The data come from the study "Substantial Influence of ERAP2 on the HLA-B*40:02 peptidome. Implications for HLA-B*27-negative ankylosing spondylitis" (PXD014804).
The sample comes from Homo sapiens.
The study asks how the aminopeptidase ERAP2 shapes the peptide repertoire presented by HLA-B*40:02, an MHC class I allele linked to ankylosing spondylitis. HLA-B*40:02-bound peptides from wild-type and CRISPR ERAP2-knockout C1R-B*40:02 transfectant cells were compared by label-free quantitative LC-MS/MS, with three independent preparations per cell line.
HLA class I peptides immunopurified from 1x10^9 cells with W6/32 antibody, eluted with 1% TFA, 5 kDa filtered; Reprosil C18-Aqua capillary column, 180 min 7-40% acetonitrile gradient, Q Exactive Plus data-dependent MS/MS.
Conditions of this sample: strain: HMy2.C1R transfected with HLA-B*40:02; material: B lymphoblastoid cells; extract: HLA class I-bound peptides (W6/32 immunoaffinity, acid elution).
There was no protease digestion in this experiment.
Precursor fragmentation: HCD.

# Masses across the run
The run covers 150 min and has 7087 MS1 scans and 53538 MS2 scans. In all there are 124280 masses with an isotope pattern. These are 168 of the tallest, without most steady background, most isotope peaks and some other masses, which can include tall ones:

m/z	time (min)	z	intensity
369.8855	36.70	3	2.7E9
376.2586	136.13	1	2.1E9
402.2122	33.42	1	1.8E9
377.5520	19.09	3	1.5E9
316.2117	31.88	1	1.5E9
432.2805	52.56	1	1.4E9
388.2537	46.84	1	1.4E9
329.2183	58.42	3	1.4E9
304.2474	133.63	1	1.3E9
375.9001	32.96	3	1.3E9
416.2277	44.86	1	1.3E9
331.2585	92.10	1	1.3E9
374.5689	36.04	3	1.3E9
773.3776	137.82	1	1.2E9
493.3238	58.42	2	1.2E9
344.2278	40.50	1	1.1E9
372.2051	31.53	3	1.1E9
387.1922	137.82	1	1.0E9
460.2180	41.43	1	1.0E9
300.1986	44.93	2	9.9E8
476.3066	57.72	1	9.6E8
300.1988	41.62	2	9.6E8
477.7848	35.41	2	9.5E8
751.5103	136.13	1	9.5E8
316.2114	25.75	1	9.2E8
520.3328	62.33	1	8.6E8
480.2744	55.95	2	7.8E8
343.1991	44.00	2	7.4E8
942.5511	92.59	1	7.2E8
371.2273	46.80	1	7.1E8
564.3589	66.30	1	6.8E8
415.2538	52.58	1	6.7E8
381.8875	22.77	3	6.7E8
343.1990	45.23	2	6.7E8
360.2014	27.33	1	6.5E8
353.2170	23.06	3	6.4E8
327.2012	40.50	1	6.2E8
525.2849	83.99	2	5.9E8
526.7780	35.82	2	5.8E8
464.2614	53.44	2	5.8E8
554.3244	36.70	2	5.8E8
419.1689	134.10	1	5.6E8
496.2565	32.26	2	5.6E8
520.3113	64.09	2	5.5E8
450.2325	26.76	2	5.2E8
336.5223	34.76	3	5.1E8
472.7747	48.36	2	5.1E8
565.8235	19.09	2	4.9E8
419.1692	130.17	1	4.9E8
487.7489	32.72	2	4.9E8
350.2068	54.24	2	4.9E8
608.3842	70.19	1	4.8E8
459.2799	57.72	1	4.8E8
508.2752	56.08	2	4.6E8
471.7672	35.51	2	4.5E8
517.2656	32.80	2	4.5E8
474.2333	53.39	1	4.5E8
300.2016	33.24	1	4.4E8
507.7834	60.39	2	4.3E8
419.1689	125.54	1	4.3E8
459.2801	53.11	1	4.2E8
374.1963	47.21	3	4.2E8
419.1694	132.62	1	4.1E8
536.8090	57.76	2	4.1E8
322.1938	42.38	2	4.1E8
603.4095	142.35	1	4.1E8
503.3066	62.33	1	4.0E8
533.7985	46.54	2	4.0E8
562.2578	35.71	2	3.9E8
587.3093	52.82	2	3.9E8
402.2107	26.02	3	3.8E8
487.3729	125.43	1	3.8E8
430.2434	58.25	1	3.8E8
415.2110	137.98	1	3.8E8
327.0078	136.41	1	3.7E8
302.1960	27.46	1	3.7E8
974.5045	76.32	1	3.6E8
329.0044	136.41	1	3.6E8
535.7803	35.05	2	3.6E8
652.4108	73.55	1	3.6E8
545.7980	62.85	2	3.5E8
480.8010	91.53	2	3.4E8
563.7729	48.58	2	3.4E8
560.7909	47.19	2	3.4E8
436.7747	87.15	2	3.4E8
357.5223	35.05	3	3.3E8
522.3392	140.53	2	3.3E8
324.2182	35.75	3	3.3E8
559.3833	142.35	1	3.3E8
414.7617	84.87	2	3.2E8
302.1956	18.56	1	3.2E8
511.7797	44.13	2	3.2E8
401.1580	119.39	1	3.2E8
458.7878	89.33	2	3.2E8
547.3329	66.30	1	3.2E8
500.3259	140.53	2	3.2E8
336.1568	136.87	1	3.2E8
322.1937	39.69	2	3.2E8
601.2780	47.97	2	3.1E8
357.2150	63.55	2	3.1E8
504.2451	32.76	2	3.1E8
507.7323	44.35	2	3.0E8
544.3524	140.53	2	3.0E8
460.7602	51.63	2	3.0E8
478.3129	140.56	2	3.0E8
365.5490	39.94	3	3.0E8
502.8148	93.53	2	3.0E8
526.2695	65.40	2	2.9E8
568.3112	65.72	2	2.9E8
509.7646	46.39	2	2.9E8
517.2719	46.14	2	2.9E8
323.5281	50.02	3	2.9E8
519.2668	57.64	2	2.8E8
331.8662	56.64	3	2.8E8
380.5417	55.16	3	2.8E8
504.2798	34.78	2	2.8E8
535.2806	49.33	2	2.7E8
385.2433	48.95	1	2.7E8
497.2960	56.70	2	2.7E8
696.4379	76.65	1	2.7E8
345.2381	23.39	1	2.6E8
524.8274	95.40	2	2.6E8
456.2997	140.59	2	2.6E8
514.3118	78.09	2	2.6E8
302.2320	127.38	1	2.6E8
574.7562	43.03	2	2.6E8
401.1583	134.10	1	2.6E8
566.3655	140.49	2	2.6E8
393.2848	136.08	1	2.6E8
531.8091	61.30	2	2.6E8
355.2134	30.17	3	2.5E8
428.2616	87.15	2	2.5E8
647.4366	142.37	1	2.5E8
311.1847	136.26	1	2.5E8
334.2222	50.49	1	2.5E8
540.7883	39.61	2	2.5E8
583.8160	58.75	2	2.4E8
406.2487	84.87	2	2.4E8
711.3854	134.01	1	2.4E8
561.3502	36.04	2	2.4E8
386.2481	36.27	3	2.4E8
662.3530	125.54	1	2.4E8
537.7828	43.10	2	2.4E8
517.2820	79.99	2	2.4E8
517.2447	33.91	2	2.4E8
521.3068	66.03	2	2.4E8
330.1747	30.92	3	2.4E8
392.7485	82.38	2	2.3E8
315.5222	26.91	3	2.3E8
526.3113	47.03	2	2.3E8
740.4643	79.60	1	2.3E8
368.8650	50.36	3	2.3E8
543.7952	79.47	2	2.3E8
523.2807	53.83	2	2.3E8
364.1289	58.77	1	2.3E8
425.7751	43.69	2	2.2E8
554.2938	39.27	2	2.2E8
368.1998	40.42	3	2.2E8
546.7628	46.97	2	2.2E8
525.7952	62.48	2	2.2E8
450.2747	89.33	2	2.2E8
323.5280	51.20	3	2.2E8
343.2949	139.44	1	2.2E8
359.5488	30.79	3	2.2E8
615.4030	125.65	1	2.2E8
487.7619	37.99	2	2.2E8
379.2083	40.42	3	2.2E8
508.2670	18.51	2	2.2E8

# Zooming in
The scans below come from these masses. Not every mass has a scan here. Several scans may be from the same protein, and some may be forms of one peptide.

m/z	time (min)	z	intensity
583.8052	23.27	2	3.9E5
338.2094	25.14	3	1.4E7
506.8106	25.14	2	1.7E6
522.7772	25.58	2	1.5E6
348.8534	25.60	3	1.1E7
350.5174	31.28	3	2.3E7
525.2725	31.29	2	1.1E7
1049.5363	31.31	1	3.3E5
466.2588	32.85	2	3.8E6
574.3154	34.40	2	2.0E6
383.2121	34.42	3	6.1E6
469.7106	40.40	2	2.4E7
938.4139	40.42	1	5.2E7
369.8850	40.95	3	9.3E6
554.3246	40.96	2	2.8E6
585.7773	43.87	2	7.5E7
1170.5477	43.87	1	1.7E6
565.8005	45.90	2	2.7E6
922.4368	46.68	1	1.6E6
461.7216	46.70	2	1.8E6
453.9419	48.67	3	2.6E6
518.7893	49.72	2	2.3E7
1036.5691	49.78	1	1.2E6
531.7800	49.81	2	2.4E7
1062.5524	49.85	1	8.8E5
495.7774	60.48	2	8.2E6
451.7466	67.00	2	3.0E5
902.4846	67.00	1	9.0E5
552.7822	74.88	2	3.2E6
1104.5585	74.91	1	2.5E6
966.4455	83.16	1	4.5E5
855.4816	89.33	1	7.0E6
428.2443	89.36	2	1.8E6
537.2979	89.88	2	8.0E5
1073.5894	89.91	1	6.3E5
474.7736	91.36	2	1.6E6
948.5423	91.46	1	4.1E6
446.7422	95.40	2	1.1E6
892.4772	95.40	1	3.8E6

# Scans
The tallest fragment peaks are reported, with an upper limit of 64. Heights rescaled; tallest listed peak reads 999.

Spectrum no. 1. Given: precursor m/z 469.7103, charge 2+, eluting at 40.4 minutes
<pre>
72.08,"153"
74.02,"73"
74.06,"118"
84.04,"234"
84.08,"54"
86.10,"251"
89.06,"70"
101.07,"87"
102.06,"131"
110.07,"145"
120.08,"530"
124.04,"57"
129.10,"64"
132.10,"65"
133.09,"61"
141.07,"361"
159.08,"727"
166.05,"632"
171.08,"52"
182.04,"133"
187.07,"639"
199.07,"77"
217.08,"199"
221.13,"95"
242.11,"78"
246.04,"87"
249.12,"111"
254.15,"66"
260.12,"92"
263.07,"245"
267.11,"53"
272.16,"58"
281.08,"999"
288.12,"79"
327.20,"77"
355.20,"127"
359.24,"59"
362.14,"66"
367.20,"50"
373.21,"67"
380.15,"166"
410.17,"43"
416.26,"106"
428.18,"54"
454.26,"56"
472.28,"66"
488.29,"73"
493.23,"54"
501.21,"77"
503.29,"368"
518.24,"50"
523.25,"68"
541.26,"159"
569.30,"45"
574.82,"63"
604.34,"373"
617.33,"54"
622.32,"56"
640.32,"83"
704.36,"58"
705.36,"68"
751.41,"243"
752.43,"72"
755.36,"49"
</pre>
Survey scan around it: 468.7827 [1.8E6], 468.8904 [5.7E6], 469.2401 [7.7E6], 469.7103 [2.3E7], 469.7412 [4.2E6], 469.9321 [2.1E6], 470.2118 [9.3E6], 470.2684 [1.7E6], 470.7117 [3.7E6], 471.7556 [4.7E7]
Ion assignments: 166.05 = y1 +M(ox), 281.08 = y2 +D, 380.15 = y3 +V, 493.23 = y4 +L, 187.07 = b2 +GE, 288.12 = b3 +T, 217.08 = y2-CH4SO, 263.07 = y2-H2O, 362.14 = y3-H2O, 428.18 = b5-H2O, 541.26 = b6-H2O, 640.32 = b7-H2O, 755.36 = b8-H2O, 159.08 = a2, 260.12 = a3, 254.15 = int(GTL-H2O), 272.16 = int(GTL), 373.21 = int(TGTL), 72.08 = immonium V, 74.06 = immonium T, 84.04 = immonium E-H2O, 86.10 = immonium L/I, 102.06 = immonium E
Likeliest peptide: GETGTLVDM(ox)
Confidence in the match: secure
Other contenders: nothing close
From: T-complex protein 1 subunit gamma (CCT3, P49368)

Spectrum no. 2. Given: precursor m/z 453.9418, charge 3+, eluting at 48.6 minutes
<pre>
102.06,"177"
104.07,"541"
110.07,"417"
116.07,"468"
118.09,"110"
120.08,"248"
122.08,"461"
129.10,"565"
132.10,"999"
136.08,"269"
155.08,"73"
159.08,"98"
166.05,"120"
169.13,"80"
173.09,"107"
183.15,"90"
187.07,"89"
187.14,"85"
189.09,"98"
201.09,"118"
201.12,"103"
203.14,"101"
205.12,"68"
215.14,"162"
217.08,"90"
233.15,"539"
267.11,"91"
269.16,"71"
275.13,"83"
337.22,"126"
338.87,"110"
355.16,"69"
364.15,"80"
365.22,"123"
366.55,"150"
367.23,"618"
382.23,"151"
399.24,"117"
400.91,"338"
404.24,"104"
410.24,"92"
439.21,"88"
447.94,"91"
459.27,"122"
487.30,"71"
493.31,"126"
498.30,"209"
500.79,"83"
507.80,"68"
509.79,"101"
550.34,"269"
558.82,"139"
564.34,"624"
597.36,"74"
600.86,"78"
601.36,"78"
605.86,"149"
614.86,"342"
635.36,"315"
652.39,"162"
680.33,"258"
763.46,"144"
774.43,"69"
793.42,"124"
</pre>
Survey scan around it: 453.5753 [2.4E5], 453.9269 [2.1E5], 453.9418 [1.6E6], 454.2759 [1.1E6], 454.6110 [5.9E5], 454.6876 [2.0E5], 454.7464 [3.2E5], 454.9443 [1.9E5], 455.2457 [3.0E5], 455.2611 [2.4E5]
Ion assignments: 132.10 = y1 +L, 233.15 = y2 +T, 597.36 = y6, 399.24 = b3 +REI, 498.30 = b4 +V, 635.36 = b5 +H, 763.46 = b6 +K, 382.23 = b6^2, 459.27 = b8^2 +PG, 507.80 = b9^2 +P, 564.34 = b10^2 +I, 614.86 = b11^2 +T, 215.14 = y2-H2O, 605.86 = b11-H2O^2, 447.94 = precursor-H2O^3, 365.22 = int(PGPI), 102.06 = immonium E, 110.07 = immonium H
Likeliest peptide: REIVHKPGPITL
Confidence in the match: secure
Other contenders: nothing close
From: Segment polarity protein dishevelled homolog DVL-3 (DVL3, Q92997)

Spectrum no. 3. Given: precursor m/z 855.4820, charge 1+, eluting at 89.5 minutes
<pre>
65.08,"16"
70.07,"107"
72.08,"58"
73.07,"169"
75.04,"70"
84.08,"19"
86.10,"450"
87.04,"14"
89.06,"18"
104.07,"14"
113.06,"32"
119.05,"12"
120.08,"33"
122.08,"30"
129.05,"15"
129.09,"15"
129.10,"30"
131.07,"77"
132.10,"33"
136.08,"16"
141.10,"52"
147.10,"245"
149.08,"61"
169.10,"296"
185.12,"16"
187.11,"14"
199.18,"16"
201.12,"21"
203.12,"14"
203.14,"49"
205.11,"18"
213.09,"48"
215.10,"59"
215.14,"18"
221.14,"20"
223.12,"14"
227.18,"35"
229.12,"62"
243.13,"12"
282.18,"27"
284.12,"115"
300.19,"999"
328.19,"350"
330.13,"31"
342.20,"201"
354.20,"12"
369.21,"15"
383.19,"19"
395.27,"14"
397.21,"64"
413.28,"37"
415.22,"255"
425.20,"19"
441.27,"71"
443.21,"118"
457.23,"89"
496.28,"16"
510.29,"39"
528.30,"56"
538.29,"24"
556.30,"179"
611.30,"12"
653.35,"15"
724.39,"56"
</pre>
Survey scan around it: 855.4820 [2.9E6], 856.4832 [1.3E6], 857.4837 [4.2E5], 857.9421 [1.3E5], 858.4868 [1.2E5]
Ion assignments: 132.10 = y1 +L, 300.19 = y3 +PA, 415.22 = y4 +D, 528.30 = y5 +L, 215.10 = b2 +VD, 328.19 = b3 +I, 441.27 = b4 +L, 556.30 = b5 +D, 653.35 = b6 +P, 724.39 = b7 +A, 282.18 = y3-H2O, 397.21 = y4-H2O, 510.29 = y5-H2O, 538.29 = b5-H2O, 187.11 = a2, 413.28 = a4, 141.10 = int(PA-CO), 169.10 = int(PA), 199.18 = int(IL-CO), 201.12 = int(DI-CO), 213.09 = int(DP), 227.18 = int(IL), 229.12 = int(DI), 284.12 = int(DPA), 342.20 = int(DIL), 457.23 = int(DILD), 70.07 = immonium P, 72.08 = immonium V, 86.10 = immonium L/I
Likeliest peptide: VDILDPAL
Confidence in the match: secure
Other contenders: nothing close
From: 26S proteasome regulatory subunit 6A (PSMC3, P17980)

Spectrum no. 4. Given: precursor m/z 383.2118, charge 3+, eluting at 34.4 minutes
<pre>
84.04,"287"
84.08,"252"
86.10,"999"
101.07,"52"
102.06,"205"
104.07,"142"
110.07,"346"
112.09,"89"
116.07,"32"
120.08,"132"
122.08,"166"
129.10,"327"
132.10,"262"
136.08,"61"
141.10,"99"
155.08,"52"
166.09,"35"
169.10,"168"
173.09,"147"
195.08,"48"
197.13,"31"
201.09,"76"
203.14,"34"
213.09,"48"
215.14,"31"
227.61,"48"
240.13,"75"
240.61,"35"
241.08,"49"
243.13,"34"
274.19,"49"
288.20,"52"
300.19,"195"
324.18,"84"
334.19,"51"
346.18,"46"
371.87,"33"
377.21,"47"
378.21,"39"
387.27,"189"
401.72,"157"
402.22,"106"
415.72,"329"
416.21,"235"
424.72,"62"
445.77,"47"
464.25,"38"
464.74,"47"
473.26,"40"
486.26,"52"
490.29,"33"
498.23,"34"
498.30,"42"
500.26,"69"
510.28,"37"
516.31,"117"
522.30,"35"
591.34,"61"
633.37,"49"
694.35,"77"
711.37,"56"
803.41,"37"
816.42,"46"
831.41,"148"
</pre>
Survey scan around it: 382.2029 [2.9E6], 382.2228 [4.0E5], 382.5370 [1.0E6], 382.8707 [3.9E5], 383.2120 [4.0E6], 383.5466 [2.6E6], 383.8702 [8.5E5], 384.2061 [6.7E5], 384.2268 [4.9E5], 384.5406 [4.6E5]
Ion assignments: 132.10 = y1 +L, 203.14 = y2 +A, 300.19 = y3 +P, 633.37 = y6 +PVH, 445.77 = y8^2 +TR, 510.28 = y9^2 +E, 711.37 = b6, 424.72 = b7^2 +H, 241.08 = b2-NH3, 498.23 = b4-NH3, 694.35 = b6-NH3, 831.41 = b7-NH3, 415.72 = b7-H2O^2, 416.21 = b7-NH3^2, 464.25 = b8-H2O^2, 464.74 = b8-NH3^2, 500.26 = b9-NH3^2, 101.07 = a1, 377.21 = precursor-H2O^3, 141.10 = int(PA-CO), 169.10 = int(PA), 197.13 = int(PV), 334.19 = int(PVH), 490.29 = int(RPVH), 84.04 = immonium E-H2O, 86.10 = immonium L/I, 102.06 = immonium E, 110.07 = immonium H, 112.09 = immonium R-NH3
Likeliest peptide: QETRPVHPAL
Confidence in the match: secure
Other contenders: nothing close
From: B-cell linker protein (BLNK, Q8WV28)

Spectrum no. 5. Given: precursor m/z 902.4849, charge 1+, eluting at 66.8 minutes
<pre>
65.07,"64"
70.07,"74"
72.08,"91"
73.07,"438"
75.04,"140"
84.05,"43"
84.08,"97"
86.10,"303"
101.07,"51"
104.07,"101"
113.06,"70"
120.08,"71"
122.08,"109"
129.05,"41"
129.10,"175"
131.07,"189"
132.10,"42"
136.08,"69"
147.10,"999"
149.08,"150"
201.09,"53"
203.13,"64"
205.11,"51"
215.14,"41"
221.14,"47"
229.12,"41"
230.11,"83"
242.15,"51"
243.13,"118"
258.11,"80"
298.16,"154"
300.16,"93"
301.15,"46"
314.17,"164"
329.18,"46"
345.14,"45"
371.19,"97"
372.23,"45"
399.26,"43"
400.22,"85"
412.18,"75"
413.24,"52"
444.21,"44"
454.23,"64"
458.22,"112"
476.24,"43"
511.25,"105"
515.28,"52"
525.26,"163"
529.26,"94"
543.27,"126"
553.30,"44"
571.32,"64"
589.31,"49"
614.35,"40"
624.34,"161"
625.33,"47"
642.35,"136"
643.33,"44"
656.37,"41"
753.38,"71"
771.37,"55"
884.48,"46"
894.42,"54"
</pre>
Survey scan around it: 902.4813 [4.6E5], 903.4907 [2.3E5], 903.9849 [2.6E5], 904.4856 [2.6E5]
Ion assignments: 132.10 = y1 +L, 589.31 = y6, 243.13 = b2 +LE, 314.17 = b3 +A, 371.19 = b4 +G, 543.27 = b6 +TA, 642.35 = b7 +V, 413.24 = y4-H2O, 571.32 = y6-H2O, 454.23 = b5-H2O, 525.26 = b6-H2O, 624.34 = b7-H2O, 753.38 = b8-H2O, 215.14 = a2, 515.28 = a6, 614.35 = a7, 884.48 = precursor-H2O, 230.11 = int(AGT), 258.11 = int(EAG), 300.16 = int(AVE), 301.15 = int(AGTA), 329.18 = int(GTAV), 72.08 = immonium V, 84.05 = immonium E-H2O, 86.10 = immonium L/I
Likeliest peptide: LEAGTAVEL
Confidence in the match: probable
Other contenders: nothing close

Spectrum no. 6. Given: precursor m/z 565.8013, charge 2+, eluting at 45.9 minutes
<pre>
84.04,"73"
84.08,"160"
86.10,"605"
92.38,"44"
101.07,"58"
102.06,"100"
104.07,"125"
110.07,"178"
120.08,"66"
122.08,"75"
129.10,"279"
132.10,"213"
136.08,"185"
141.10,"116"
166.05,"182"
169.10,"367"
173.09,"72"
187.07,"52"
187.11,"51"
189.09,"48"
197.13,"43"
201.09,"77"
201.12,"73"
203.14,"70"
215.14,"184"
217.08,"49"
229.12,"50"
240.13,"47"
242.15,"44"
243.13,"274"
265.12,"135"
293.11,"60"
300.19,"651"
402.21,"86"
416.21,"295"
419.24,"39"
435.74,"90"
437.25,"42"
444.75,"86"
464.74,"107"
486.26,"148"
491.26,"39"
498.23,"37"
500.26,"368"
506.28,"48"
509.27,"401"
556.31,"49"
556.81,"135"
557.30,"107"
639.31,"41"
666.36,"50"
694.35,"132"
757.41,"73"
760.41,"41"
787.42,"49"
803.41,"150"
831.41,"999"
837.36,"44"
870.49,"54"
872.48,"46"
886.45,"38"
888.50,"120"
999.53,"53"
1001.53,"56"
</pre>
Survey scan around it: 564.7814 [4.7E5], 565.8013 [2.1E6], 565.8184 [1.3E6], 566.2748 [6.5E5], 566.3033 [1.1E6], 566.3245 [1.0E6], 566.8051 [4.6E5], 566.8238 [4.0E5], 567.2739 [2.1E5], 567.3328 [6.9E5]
Compared with scan 4, the neutral mass is about 17.03 Da lighter. Recurring here: that scan's y1, y2 and y3. Shifted by that mass, divided by the ion's charge: scan 4's b6 to 694.35, b7^2 to 416.21.
Ion assignments: 132.10 = y1 +L, 203.14 = y2 +A, 300.19 = y3 +P, 437.25 = y4 +H, 498.23 = b4, 694.35 = b6 +PV, 831.41 = b7 +H, 416.21 = b7^2, 464.74 = b8^2 +P, 419.24 = y4-H2O, 84.04 = a1, 666.36 = a6, 803.41 = a7, 141.10 = int(PA-CO), 169.10 = int(PA), 197.13 = int(PV), 86.10 = immonium L/I, 101.07 = immonium Q, 102.06 = immonium E, 110.07 = immonium H
Likeliest peptide: (pyro)-QETRPVHPAL
Confidence in the match: secure
Other contenders: nothing close
From: B-cell linker protein (BLNK, Q8WV28)

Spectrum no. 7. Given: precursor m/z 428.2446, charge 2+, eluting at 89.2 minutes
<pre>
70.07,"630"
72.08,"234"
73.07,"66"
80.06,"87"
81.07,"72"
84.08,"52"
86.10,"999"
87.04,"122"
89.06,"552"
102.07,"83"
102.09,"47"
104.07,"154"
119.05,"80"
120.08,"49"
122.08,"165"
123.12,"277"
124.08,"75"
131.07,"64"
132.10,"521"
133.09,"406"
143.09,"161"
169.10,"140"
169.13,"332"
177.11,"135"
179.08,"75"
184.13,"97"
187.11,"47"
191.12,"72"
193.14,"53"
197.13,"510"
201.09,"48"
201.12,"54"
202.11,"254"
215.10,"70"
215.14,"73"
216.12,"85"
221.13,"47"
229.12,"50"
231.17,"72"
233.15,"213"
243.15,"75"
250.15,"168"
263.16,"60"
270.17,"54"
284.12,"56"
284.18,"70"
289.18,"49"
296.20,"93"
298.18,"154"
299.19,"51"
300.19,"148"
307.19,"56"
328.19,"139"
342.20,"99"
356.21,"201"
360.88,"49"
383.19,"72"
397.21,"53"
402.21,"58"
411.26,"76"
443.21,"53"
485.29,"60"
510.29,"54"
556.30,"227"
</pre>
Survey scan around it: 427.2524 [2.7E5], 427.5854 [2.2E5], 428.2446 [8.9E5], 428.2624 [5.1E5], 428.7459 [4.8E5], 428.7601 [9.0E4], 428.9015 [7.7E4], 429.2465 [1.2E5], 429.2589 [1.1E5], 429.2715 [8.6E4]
The same neutral mass as scan 3, in a different charge state and at about the same time. Recurring here: that scan's b2, b3, b5, y1 and y3.
Ion assignments: 132.10 = y1 +L, 300.19 = y3 +PA, 215.10 = b2 +VD, 328.19 = b3 +I, 556.30 = b5 +LD, 397.21 = y4-H2O, 510.29 = y5-H2O, 187.11 = a2, 284.12 = int(DPA), 342.20 = int(DIL), 70.07 = immonium P, 72.08 = immonium V, 86.10 = immonium L/I
Likeliest peptide: VDILDPAL
Confidence in the match: secure
Other contenders: nothing close
From: 26S proteasome regulatory subunit 6A (PSMC3, P17980)

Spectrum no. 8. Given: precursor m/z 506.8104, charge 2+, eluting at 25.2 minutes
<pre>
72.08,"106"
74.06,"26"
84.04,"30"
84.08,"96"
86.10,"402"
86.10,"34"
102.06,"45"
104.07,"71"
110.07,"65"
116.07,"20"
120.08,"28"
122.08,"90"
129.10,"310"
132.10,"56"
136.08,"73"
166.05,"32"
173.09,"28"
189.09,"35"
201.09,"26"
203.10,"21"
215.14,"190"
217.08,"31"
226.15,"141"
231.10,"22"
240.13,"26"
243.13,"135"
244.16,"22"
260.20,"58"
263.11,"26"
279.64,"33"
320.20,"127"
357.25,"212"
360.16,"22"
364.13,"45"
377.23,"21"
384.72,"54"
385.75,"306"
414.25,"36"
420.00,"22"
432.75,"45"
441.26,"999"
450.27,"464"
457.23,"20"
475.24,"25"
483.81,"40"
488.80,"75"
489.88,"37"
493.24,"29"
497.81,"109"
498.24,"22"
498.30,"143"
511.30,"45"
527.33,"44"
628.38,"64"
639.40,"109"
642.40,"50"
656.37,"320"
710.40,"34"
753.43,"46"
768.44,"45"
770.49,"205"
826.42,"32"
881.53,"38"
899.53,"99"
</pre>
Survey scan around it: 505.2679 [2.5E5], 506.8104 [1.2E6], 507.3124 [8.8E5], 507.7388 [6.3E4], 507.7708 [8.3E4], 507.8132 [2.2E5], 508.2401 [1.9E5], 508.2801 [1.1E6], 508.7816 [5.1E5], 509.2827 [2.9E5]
Ion assignments: 132.10 = y1 +L, 260.20 = y2 +K, 357.25 = y3 +P, 642.40 = y5 +RE, 770.49 = y6 +K, 385.75 = y6^2, 899.53 = y7 +E, 450.27 = y7^2, 243.13 = b2 +LE, 527.33 = b4 +KR, 656.37 = b5 +E, 753.43 = b6 +P, 881.53 = b7 +K, 441.26 = b7^2, 377.23 = y6-NH3^2, 432.75 = b7-NH3^2, 215.14 = a2, 628.38 = a5, 497.81 = precursor-H2O^2, 226.15 = int(PK), 414.25 = int(EKR), 511.30 = int(KREP), 84.04 = immonium E-H2O, 84.08 = immonium K-NH3, 86.10 = immonium L/I, 102.06 = immonium E
Likeliest peptide: LEKREPKL
Confidence in the match: probable
Other contenders: LEKREPLK (outside chance)
From: Ribosome production factor 2 homolog (RPF2, Q9H7B2)

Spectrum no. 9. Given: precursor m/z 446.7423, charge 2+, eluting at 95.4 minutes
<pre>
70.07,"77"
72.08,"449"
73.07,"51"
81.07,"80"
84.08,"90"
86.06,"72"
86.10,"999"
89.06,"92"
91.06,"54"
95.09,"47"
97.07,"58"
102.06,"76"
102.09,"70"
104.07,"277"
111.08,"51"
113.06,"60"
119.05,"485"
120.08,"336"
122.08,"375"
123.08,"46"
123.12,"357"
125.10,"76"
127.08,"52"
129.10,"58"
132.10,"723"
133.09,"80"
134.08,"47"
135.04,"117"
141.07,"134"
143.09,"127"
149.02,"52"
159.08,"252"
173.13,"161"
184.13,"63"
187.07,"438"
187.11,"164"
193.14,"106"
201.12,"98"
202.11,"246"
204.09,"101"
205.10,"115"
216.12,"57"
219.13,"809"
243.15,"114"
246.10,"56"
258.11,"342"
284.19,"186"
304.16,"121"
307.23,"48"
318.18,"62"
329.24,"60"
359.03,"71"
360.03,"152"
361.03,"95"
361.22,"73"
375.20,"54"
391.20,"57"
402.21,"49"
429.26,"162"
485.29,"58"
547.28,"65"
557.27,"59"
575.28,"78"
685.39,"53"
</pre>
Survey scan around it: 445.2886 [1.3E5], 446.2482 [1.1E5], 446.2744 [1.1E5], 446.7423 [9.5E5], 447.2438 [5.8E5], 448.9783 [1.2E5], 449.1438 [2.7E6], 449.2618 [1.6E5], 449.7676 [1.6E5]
Ion assignments: 132.10 = y1 +L, 219.13 = y2 +S, 187.07 = b2 +GE, 258.11 = b3 +A, 575.28 = b6 +LGF, 201.12 = y2-H2O, 557.27 = b6-H2O, 159.08 = a2, 547.28 = a6, 187.11 = int(VS), 205.10 = int(GF), 304.16 = int(GFV), 318.18 = int(LGF), 391.20 = int(GFVS), 72.08 = immonium V, 86.10 = immonium L/I, 102.06 = immonium E, 120.08 = immonium F
Likeliest peptide: GEALGFVSL
Confidence in the match: secure
Other contenders: nothing close
From: Ribonucleases P/MRP protein subunit POP1 (POP1, Q99575)

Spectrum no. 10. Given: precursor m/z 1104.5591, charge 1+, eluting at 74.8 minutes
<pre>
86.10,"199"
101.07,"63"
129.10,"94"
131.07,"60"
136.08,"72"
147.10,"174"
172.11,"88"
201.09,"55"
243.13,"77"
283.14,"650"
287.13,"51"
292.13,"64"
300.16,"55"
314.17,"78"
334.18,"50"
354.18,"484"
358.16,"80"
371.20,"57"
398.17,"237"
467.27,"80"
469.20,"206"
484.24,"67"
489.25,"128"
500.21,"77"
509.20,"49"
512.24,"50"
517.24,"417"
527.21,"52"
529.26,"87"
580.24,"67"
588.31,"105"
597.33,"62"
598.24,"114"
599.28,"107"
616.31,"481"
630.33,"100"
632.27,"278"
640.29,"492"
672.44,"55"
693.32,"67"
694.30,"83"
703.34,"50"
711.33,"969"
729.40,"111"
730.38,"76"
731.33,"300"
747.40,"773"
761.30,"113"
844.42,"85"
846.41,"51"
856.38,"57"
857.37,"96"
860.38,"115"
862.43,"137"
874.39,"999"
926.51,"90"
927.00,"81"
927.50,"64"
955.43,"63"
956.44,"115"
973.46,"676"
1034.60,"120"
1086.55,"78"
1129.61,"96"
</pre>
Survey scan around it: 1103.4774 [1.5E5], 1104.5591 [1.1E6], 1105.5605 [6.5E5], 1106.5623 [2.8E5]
Ion assignments: 747.40 = y7, 862.43 = y8 +D, 243.13 = b2 +IE, 358.16 = b3 +D, 512.24 = b5 +PG, 640.29 = b6 +Q, 711.33 = b7 +A, 874.39 = b8 +Y, 973.46 = b9 +V, 844.42 = y8-H2O, 693.32 = b7-H2O, 694.30 = b7-NH3, 856.38 = b8-H2O, 857.37 = b8-NH3, 956.44 = b9-NH3, 484.24 = a5, 1086.55 = precursor-H2O, 283.14 = int(PGQ), 334.18 = int(AYV), 354.18 = int(PGQA), 398.17 = int(DPGQ), 517.24 = int(PGQAY), 616.31 = int(PGQAYV), 86.10 = immonium L/I, 101.07 = immonium Q, 136.08 = immonium Y
Likeliest peptide: IEDPGQAYVL
Confidence in the match: secure
Other contenders: nothing close
From: Tyrosine-protein phosphatase non-receptor type 13 (PTPN13, Q12923)

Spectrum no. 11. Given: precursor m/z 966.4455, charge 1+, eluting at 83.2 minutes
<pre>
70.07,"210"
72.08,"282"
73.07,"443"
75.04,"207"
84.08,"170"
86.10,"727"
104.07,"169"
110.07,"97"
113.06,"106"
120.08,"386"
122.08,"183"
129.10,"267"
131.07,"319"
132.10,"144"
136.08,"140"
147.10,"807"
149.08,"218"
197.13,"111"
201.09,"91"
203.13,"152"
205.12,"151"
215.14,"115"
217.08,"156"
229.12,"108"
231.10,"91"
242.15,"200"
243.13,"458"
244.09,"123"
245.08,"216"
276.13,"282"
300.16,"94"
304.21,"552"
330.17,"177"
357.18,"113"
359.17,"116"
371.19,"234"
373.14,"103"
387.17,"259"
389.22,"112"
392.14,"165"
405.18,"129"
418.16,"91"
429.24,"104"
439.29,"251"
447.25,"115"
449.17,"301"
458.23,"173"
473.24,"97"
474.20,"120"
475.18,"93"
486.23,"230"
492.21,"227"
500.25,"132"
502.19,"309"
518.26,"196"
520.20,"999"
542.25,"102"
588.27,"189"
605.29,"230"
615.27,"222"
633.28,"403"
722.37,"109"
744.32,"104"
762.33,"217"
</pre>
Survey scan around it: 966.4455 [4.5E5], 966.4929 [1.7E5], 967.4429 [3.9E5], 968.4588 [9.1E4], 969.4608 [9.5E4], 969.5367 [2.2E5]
Ion assignments: 205.12 = y2 +SV, 447.25 = y4 +LE, 722.37 = y7 +FGA, 245.08 = b2 +DE, 392.14 = b3 +F, 449.17 = b4 +G, 520.20 = b5 +A, 633.28 = b6 +L, 762.33 = b7 +E, 429.24 = y4-H2O, 502.19 = b5-H2O, 615.27 = b6-H2O, 744.32 = b7-H2O, 217.08 = a2, 492.21 = a5, 605.29 = a6, 242.15 = int(GAL), 276.13 = int(FGA), 330.17 = int(LES), 371.19 = int(GALE), 389.22 = int(FGAL), 405.18 = int(EFGA), 72.08 = immonium V, 86.10 = immonium L/I, 120.08 = immonium F
Likeliest peptide: DEFGALESV
Confidence in the match: secure
Other contenders: nothing close
From: Glycine cleavage system H protein, mitochondrial (GCSH, P23434)

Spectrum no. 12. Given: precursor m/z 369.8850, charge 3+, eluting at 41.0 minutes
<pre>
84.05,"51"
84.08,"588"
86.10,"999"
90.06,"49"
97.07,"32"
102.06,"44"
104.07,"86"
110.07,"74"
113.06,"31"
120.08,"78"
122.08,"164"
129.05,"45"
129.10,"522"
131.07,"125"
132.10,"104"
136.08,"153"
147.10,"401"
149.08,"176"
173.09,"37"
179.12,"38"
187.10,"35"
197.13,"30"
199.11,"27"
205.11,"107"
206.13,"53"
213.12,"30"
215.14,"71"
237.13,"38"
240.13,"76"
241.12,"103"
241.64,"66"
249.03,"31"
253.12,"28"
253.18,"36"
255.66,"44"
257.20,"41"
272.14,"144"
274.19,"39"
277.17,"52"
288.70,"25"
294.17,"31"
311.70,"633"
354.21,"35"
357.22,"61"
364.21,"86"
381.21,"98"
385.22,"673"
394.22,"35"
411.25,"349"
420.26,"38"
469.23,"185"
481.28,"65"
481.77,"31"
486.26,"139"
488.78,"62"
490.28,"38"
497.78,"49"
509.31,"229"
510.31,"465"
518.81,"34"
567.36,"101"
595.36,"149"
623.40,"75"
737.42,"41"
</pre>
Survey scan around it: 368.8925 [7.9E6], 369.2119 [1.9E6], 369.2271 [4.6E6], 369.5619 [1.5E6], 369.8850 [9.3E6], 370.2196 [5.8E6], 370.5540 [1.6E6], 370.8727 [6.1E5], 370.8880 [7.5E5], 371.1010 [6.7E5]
Ion assignments: 90.06 = y1 +A, 253.12 = y2 +Y, 381.21 = y3 +K, 509.31 = y4 +K, 311.70 = y5^2 +I, 737.42 = y6 +D, 490.28 = y8^2 +EI, 486.26 = b4, 481.28 = y8-H2O^2, 240.13 = b2-H2O, 241.12 = b2-NH3, 354.21 = b3-NH3, 469.23 = b4-NH3, 364.21 = precursor-NH3^3, 420.26 = int(KKY), 84.05 = immonium E-H2O, 84.08 = immonium K-NH3, 86.10 = immonium L/I, 102.06 = immonium E, 136.08 = immonium Y
Likeliest peptide: KEIDIKKYA
Confidence in the match: secure
Other contenders: nothing close
From: T-complex protein 1 subunit gamma (CCT3, P49368)
Looks chimeric with: RDIPIVHRV, charge 3, m/z 368.89; its peaks: 272.14 = b2, 274.19 = y2, 385.22 = b3, 411.25 = y3, 510.31 = y4, 595.36 = b5, 623.40 = y5

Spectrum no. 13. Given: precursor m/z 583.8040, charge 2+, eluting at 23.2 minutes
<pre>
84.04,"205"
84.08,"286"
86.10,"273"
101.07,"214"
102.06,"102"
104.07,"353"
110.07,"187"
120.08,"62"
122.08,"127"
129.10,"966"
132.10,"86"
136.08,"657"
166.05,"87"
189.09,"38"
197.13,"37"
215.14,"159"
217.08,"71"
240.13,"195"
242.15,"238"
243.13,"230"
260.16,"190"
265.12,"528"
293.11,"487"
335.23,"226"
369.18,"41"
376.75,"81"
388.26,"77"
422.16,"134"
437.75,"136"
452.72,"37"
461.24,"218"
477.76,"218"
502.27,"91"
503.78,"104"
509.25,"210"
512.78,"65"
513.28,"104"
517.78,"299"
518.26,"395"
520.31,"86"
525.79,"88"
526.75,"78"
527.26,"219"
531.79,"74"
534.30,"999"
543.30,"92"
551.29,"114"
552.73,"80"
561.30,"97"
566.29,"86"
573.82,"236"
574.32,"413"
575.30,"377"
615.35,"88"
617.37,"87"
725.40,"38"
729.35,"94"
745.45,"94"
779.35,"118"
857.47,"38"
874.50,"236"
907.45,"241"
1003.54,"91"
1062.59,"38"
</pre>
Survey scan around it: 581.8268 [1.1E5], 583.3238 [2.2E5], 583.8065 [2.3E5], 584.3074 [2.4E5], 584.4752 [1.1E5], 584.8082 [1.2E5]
Ion assignments: 132.10 = y1 +L, 260.16 = y2 +Q, 388.26 = y3 +K, 617.37 = y5 +TQ, 745.45 = y6 +K, 874.50 = y7 +E, 437.75 = y7^2, 1003.54 = y8 +E, 502.27 = y8^2, 293.11 = b2 +YE, 422.16 = b3 +E, 779.35 = b6 +KTQ, 907.45 = b7 +K, 518.26 = b8^2 +Q, 242.15 = y2-H2O, 243.13 = y2-NH3, 857.47 = y7-NH3, 509.25 = b8-H2O^2, 265.12 = a2, 575.30 = precursor-NH3^2, 84.04 = immonium E-H2O, 84.08 = immonium K-NH3, 86.10 = immonium L/I, 101.07 = immonium Q, 102.06 = immonium E, 136.08 = immonium Y
Likeliest peptide: YEEKTQKQL
Confidence in the match: secure
Other contenders: nothing close
From: Unconventional myosin-Ie (MYO1E, Q12965)

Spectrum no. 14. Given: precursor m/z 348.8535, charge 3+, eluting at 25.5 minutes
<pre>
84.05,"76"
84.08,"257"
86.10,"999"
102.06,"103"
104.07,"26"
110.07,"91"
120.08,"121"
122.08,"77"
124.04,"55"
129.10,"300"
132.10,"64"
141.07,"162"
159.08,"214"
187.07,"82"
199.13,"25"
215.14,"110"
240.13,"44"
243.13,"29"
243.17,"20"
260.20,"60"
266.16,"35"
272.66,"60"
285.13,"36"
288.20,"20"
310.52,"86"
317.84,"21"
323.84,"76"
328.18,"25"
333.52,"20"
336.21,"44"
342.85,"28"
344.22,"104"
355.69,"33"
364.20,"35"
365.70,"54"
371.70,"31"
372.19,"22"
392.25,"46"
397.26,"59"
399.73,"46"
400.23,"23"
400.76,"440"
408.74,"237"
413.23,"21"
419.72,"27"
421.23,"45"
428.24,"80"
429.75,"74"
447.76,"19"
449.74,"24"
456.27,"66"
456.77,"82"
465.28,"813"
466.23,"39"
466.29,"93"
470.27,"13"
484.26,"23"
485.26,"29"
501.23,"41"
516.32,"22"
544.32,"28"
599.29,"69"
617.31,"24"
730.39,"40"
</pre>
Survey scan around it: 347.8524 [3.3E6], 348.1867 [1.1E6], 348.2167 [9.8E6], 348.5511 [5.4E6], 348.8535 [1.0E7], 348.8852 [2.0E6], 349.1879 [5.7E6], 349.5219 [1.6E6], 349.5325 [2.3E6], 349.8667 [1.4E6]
Ion assignments: 132.10 = y1 +L, 260.20 = y2 +K, 397.26 = y3 +H, 199.13 = y3^2, 544.32 = y4 +F, 272.66 = y4^2, 730.39 = y6 +GE, 365.70 = y6^2, 429.75 = y7^2 +K, 187.07 = b2 +GE, 501.23 = b5 +KGE, 243.17 = y2-NH3, 328.18 = y5-H2O^2, 421.23 = y7-NH3^2, 485.26 = y8-H2O^2, 159.08 = a2, 342.85 = precursor-H2O^3, 413.23 = int(FHK), 84.05 = immonium E-H2O, 84.08 = immonium K-NH3, 86.10 = immonium L/I, 102.06 = immonium E, 110.07 = immonium H, 120.08 = immonium F
Likeliest peptide: GEKGEFHKL
Confidence in the match: secure
Other contenders: nothing close
From: Nuclear prelamin A recognition factor (NARF, Q9UHQ1)

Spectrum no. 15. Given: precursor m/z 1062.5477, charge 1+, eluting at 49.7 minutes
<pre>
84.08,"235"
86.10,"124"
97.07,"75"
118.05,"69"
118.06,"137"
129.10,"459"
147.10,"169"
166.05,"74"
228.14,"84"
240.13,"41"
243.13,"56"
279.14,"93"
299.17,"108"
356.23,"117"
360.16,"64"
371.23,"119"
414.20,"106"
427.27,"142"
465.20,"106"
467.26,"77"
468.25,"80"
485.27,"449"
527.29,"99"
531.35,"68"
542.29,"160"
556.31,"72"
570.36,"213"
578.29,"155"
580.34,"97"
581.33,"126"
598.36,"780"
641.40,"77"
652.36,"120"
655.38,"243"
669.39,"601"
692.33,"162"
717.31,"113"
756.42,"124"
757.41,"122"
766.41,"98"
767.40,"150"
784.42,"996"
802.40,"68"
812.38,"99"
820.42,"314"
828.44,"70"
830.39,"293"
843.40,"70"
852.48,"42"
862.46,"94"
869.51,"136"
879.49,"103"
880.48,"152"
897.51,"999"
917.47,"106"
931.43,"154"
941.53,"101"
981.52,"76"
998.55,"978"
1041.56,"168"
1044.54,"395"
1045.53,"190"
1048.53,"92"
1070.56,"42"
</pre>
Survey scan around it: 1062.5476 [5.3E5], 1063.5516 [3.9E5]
Ion assignments: 166.05 = y1 +M(ox), 279.14 = y2 +L, 465.20 = y4 +AD, 578.29 = y5 +I, 692.33 = y6 +N, 820.42 = y7 +K, 243.13 = b2 +LE, 371.23 = b3 +K, 485.27 = b4 +N, 598.36 = b5 +I, 669.39 = b6 +A, 784.42 = b7 +D, 897.51 = b8 +L, 467.26 = b4-H2O, 468.25 = b4-NH3, 580.34 = b5-H2O, 581.33 = b5-NH3, 652.36 = b6-NH3, 766.41 = b7-H2O, 767.40 = b7-NH3, 879.49 = b8-H2O, 880.48 = b8-NH3, 570.36 = a5, 641.40 = a6, 756.42 = a7, 869.51 = a8, 998.55 = precursor-CH4SO, 1044.54 = precursor-H2O, 1045.53 = precursor-NH3, 228.14 = int(NI), 299.17 = int(NIA), 356.23 = int(KNI), 414.20 = int(NIAD), 427.27 = int(KNIA), 84.08 = immonium K-NH3, 86.10 = immonium L/I
Likeliest peptide: LEKNIADLM(ox)
Confidence in the match: secure
Other contenders: nothing close
From: Heat shock factor-binding protein 1 (HSBP1, O75506)

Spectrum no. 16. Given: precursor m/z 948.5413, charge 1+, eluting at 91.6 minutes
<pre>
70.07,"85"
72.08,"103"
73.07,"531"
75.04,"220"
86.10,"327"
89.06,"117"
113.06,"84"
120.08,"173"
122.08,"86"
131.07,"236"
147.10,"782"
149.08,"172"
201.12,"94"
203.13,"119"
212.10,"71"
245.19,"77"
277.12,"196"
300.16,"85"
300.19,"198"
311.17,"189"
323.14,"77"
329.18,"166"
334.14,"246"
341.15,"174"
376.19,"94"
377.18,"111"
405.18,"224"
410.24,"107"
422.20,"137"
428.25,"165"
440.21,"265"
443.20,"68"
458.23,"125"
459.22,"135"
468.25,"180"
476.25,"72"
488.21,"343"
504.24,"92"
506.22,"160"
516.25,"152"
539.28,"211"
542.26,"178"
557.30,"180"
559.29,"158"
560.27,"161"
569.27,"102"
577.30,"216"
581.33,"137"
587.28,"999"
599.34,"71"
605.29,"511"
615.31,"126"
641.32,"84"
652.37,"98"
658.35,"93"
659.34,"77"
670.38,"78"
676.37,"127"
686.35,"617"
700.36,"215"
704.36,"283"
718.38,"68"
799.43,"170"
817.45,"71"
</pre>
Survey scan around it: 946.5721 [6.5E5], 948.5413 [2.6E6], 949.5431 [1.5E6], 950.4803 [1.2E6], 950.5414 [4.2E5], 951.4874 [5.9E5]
Ion assignments: 245.19 = y2 +IL, 277.12 = b2 +FE, 334.14 = b3 +G, 405.18 = b4 +A, 506.22 = b5 +T, 605.29 = b6 +V, 704.36 = b7 +V, 817.45 = b8 +I, 488.21 = b5-H2O, 587.28 = b6-H2O, 686.35 = b7-H2O, 799.43 = b8-H2O, 377.18 = a4, 577.30 = a6, 676.37 = a7, 300.19 = int(TVV), 329.18 = int(GATV), 72.08 = immonium V, 86.10 = immonium L/I, 120.08 = immonium F
Likeliest peptide: FEGATVVIL
Confidence in the match: secure
Other contenders: nothing close
From: Protein AAR2 homolog (AAR2, Q9Y312)

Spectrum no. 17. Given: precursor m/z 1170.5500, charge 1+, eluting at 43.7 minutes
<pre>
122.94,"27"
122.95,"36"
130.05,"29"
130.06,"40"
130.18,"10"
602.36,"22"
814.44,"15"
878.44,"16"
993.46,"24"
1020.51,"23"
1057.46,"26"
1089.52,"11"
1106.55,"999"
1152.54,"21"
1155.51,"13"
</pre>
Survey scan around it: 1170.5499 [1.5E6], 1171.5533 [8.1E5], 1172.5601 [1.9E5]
Ion assignments: 602.36 = y5, 878.44 = y7 +M(ox)E, 814.44 = y7-CH4SO, 1106.55 = precursor-CH4SO, 1152.54 = precursor-H2O
Likeliest peptide: YEM(ox)EVSQRL
Confidence in the match: probable
Other contenders: nothing close
From: Lon protease homolog 2, peroxisomal (LONP2, Q86WA8)

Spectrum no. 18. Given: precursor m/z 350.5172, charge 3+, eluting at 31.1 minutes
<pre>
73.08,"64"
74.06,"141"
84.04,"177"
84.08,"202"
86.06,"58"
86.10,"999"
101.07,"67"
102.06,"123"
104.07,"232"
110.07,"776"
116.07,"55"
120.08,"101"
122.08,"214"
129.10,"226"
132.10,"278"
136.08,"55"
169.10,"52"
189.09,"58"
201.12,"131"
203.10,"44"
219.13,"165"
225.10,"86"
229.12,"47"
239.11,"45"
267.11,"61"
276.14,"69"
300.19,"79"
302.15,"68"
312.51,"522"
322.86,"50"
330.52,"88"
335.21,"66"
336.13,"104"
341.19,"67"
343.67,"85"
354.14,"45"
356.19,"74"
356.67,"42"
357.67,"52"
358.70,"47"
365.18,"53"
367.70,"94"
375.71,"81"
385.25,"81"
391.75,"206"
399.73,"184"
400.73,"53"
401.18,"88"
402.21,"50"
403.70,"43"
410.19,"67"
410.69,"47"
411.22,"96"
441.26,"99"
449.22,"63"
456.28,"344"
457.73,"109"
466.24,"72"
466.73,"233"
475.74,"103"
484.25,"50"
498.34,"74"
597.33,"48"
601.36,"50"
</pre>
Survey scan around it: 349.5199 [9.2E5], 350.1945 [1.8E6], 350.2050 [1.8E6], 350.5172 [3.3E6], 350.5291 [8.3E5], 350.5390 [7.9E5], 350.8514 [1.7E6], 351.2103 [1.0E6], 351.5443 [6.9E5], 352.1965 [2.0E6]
Ion assignments: 132.10 = y1 +L, 219.13 = y2 +S, 356.19 = y3 +H, 484.25 = y4 +Q, 597.33 = y5 +I, 367.70 = y6^2 +H, 411.22 = y7^2 +S, 475.74 = y8^2 +E, 229.12 = b2 +VE, 466.24 = y4-H2O, 358.70 = y6-H2O^2, 402.21 = y7-H2O^2, 466.73 = y8-H2O^2, 201.12 = a2, 336.13 = int(ESH-H2O), 354.14 = int(ESH), 84.04 = immonium E-H2O, 86.10 = immonium L/I, 101.07 = immonium Q, 102.06 = immonium E, 110.07 = immonium H
Likeliest peptide: VESHIQHSL
Confidence in the match: secure
Other contenders: nothing close
From: Zinc finger SWIM domain-containing protein 1 (ZSWIM1, Q9BR11)

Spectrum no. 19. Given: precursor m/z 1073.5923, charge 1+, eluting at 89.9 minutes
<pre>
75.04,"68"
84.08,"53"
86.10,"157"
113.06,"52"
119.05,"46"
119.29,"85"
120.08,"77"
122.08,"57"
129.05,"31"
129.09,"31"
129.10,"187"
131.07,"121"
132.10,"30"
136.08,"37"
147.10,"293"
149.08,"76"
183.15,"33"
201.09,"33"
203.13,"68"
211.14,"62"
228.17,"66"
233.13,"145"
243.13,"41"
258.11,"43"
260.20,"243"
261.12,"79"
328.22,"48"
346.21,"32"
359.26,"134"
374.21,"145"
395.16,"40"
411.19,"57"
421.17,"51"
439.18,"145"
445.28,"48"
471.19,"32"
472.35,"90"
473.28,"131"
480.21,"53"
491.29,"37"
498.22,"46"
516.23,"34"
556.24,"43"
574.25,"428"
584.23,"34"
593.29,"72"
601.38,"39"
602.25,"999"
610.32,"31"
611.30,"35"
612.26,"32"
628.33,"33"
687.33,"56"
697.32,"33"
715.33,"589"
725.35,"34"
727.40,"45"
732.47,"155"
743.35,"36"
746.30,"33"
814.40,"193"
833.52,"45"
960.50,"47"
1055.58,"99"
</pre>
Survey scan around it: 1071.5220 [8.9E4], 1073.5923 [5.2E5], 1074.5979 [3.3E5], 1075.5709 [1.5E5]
Ion assignments: 132.10 = y1 +L, 260.20 = y2 +K, 359.26 = y3 +V, 472.35 = y4 +L, 732.47 = y6 +PY, 833.52 = y7 +T, 439.18 = b4, 602.25 = b5 +Y, 715.33 = b6 +L, 814.40 = b7 +V, 421.17 = b4-H2O, 584.23 = b5-H2O, 697.32 = b6-H2O, 411.19 = a4, 574.25 = a5, 687.33 = a6, 1055.58 = precursor-H2O, 228.17 = int(VK), 233.13 = int(PY-CO), 261.12 = int(PY), 374.21 = int(PYL), 473.28 = int(PYLV), 84.08 = immonium K-NH3, 86.10 = immonium L/I, 136.08 = immonium Y
Likeliest peptide: (pyro)-QETPYLVKL
Confidence in the match: secure
Other contenders: nothing close
From: Segment polarity protein dishevelled homolog DVL-3 (DVL3, Q92997)

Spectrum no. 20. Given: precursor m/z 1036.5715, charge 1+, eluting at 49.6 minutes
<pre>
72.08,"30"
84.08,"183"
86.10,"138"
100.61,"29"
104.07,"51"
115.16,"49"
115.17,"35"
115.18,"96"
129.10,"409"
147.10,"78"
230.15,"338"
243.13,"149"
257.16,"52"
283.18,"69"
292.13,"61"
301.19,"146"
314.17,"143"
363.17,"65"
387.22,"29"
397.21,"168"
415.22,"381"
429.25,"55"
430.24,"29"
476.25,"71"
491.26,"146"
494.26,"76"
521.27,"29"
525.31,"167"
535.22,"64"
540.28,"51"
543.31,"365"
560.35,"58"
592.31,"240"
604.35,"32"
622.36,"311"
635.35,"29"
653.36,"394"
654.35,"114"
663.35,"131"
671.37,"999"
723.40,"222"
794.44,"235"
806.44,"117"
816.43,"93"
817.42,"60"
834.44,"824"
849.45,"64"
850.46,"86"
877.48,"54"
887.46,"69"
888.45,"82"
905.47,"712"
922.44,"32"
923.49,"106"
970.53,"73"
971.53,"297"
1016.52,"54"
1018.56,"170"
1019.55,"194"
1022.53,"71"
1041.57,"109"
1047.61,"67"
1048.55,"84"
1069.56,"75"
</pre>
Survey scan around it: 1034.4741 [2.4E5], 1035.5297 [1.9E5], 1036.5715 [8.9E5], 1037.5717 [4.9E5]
Ion assignments: 494.26 = y4, 622.36 = y5 +K, 723.40 = y6 +T, 794.44 = y7 +A, 243.13 = b2 +IE, 314.17 = b3 +A, 415.22 = b4 +T, 543.31 = b5 +K, 671.37 = b6 +Q, 834.44 = b7 +Y, 905.47 = b8 +A, 476.25 = y4-H2O, 397.21 = b4-H2O, 525.31 = b5-H2O, 653.36 = b6-H2O, 654.35 = b6-NH3, 816.43 = b7-H2O, 887.46 = b8-H2O, 888.45 = b8-NH3, 387.22 = a4, 806.44 = a7, 877.48 = a8, 1018.56 = precursor-H2O, 1019.55 = precursor-NH3, 230.15 = int(TK), 257.16 = int(KQ), 283.18 = int(ATK-H2O), 292.13 = int(QY), 301.19 = int(ATK), 363.17 = int(QYA), 429.25 = int(ATKQ), 491.26 = int(KQYA), 521.27 = int(TKQY), 84.08 = immonium K-NH3, 86.10 = immonium L/I
Likeliest peptide: IEATKQYAL
Confidence in the match: secure
Other contenders: nothing close
From: B-cell linker protein (BLNK, Q8WV28)

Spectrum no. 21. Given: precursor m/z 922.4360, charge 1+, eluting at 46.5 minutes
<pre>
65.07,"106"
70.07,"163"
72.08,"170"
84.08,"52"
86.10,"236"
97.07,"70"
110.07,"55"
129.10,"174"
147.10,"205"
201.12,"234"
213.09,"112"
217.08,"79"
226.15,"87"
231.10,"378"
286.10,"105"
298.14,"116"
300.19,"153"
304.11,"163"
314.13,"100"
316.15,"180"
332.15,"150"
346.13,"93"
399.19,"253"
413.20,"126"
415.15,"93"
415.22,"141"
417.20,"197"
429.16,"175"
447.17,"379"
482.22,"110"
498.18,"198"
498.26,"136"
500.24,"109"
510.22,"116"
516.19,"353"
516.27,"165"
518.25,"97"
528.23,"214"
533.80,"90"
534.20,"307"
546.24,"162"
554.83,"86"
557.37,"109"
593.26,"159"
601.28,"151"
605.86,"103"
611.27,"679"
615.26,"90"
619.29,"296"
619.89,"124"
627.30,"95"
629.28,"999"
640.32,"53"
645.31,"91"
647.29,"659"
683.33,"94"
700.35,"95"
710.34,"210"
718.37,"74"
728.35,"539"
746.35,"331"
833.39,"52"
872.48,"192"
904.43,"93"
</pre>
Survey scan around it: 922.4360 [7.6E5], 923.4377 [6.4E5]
Ion assignments: 231.10 = b2 +TE, 332.15 = b3 +T, 447.17 = b4 +D, 534.20 = b5 +S, 647.29 = b6 +L, 746.35 = b7 +V, 833.39 = b8 +S, 429.16 = b4-H2O, 516.19 = b5-H2O, 629.28 = b6-H2O, 728.35 = b7-H2O, 619.29 = a6, 904.43 = precursor-H2O, 201.12 = int(SL), 217.08 = int(TD), 286.10 = int(TDS-H2O), 298.14 = int(DSL-H2O), 300.19 = int(SLV), 304.11 = int(TDS), 316.15 = int(DSL), 346.13 = int(ETD), 415.22 = int(DSLV), 417.20 = int(TDSL), 72.08 = immonium V, 86.10 = immonium L/I
Likeliest peptide: TETDSLVSA
Confidence in the match: secure
Other contenders: nothing close
From: Segment polarity protein dishevelled homolog DVL-3 (DVL3, Q92997)

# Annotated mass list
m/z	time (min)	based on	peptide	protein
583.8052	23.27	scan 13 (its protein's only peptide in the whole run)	YEEKTQKQL	MYO1E (rests on one peptide)
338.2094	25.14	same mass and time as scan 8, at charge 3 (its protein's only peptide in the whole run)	LEKREPKL	RPF2 (rests on one peptide)
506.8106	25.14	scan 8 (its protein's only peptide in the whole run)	LEKREPKL	RPF2 (rests on one peptide)
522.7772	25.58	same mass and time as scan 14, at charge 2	GEKGEFHKL	NARF
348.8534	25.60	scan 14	GEKGEFHKL	NARF
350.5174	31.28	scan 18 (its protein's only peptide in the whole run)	VESHIQHSL	ZSWIM1 (rests on one peptide)
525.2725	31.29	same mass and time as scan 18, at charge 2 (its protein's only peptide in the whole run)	VESHIQHSL	ZSWIM1 (rests on one peptide)
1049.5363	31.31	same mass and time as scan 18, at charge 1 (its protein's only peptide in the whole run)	VESHIQHSL	ZSWIM1 (rests on one peptide)
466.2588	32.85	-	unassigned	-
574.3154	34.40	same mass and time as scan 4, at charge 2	QETRPVHPAL	BLNK
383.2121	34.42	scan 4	QETRPVHPAL	BLNK
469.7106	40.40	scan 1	GETGTLVDM(ox)	CCT3
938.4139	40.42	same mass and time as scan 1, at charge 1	GETGTLVDM(ox)	CCT3
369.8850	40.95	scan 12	KEIDIKKYA	CCT3
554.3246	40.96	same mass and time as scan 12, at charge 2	KEIDIKKYA	CCT3
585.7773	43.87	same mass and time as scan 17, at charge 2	YEM(ox)EVSQRL	LONP2
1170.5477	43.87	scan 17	YEM(ox)EVSQRL	LONP2
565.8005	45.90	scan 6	(pyro)-QETRPVHPAL	BLNK
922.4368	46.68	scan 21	TETDSLVSA	DVL3
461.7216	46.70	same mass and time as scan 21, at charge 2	TETDSLVSA	DVL3
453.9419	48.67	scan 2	REIVHKPGPITL	DVL3
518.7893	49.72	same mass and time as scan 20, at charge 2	IEATKQYAL	BLNK
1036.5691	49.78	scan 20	IEATKQYAL	BLNK
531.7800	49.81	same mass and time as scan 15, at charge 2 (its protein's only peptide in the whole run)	LEKNIADLM(ox)	HSBP1 (rests on one peptide)
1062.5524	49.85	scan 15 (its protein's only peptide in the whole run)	LEKNIADLM(ox)	HSBP1 (rests on one peptide)
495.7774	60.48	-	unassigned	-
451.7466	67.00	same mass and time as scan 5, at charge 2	LEAGTAVEL	-
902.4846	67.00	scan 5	LEAGTAVEL	-
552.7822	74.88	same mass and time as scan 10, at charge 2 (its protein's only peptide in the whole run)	IEDPGQAYVL	PTPN13 (rests on one peptide)
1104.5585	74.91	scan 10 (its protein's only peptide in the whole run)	IEDPGQAYVL	PTPN13 (rests on one peptide)
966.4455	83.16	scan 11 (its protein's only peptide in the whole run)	DEFGALESV	GCSH (rests on one peptide)
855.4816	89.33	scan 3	VDILDPAL	PSMC3
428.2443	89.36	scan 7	VDILDPAL	PSMC3
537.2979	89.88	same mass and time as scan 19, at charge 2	(pyro)-QETPYLVKL	DVL3
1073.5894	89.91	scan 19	(pyro)-QETPYLVKL	DVL3
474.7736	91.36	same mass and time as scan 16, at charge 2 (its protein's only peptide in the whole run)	FEGATVVIL	AAR2 (rests on one peptide)
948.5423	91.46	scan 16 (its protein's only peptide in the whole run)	FEGATVVIL	AAR2 (rests on one peptide)
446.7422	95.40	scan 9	GEALGFVSL	POP1
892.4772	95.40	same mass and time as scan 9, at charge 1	GEALGFVSL	POP1

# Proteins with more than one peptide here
- Scans 1 and 12: 2 peptides of T-complex protein 1 subunit gamma (CCT3, P49368). These scans cover residues 191-199 and 482-490 of its 545 residues.
- Scans 2, 19 and 21: 3 peptides of Segment polarity protein dishevelled homolog DVL-3 (DVL3, Q92997). These scans cover residues 13-21, 133-141 and 320-331 of its 716 residues.
- Scans 4, 6 and 20: 2 peptides of B-cell linker protein (BLNK, Q8WV28). These scans cover residues 103-112 and 401-409 of its 456 residues.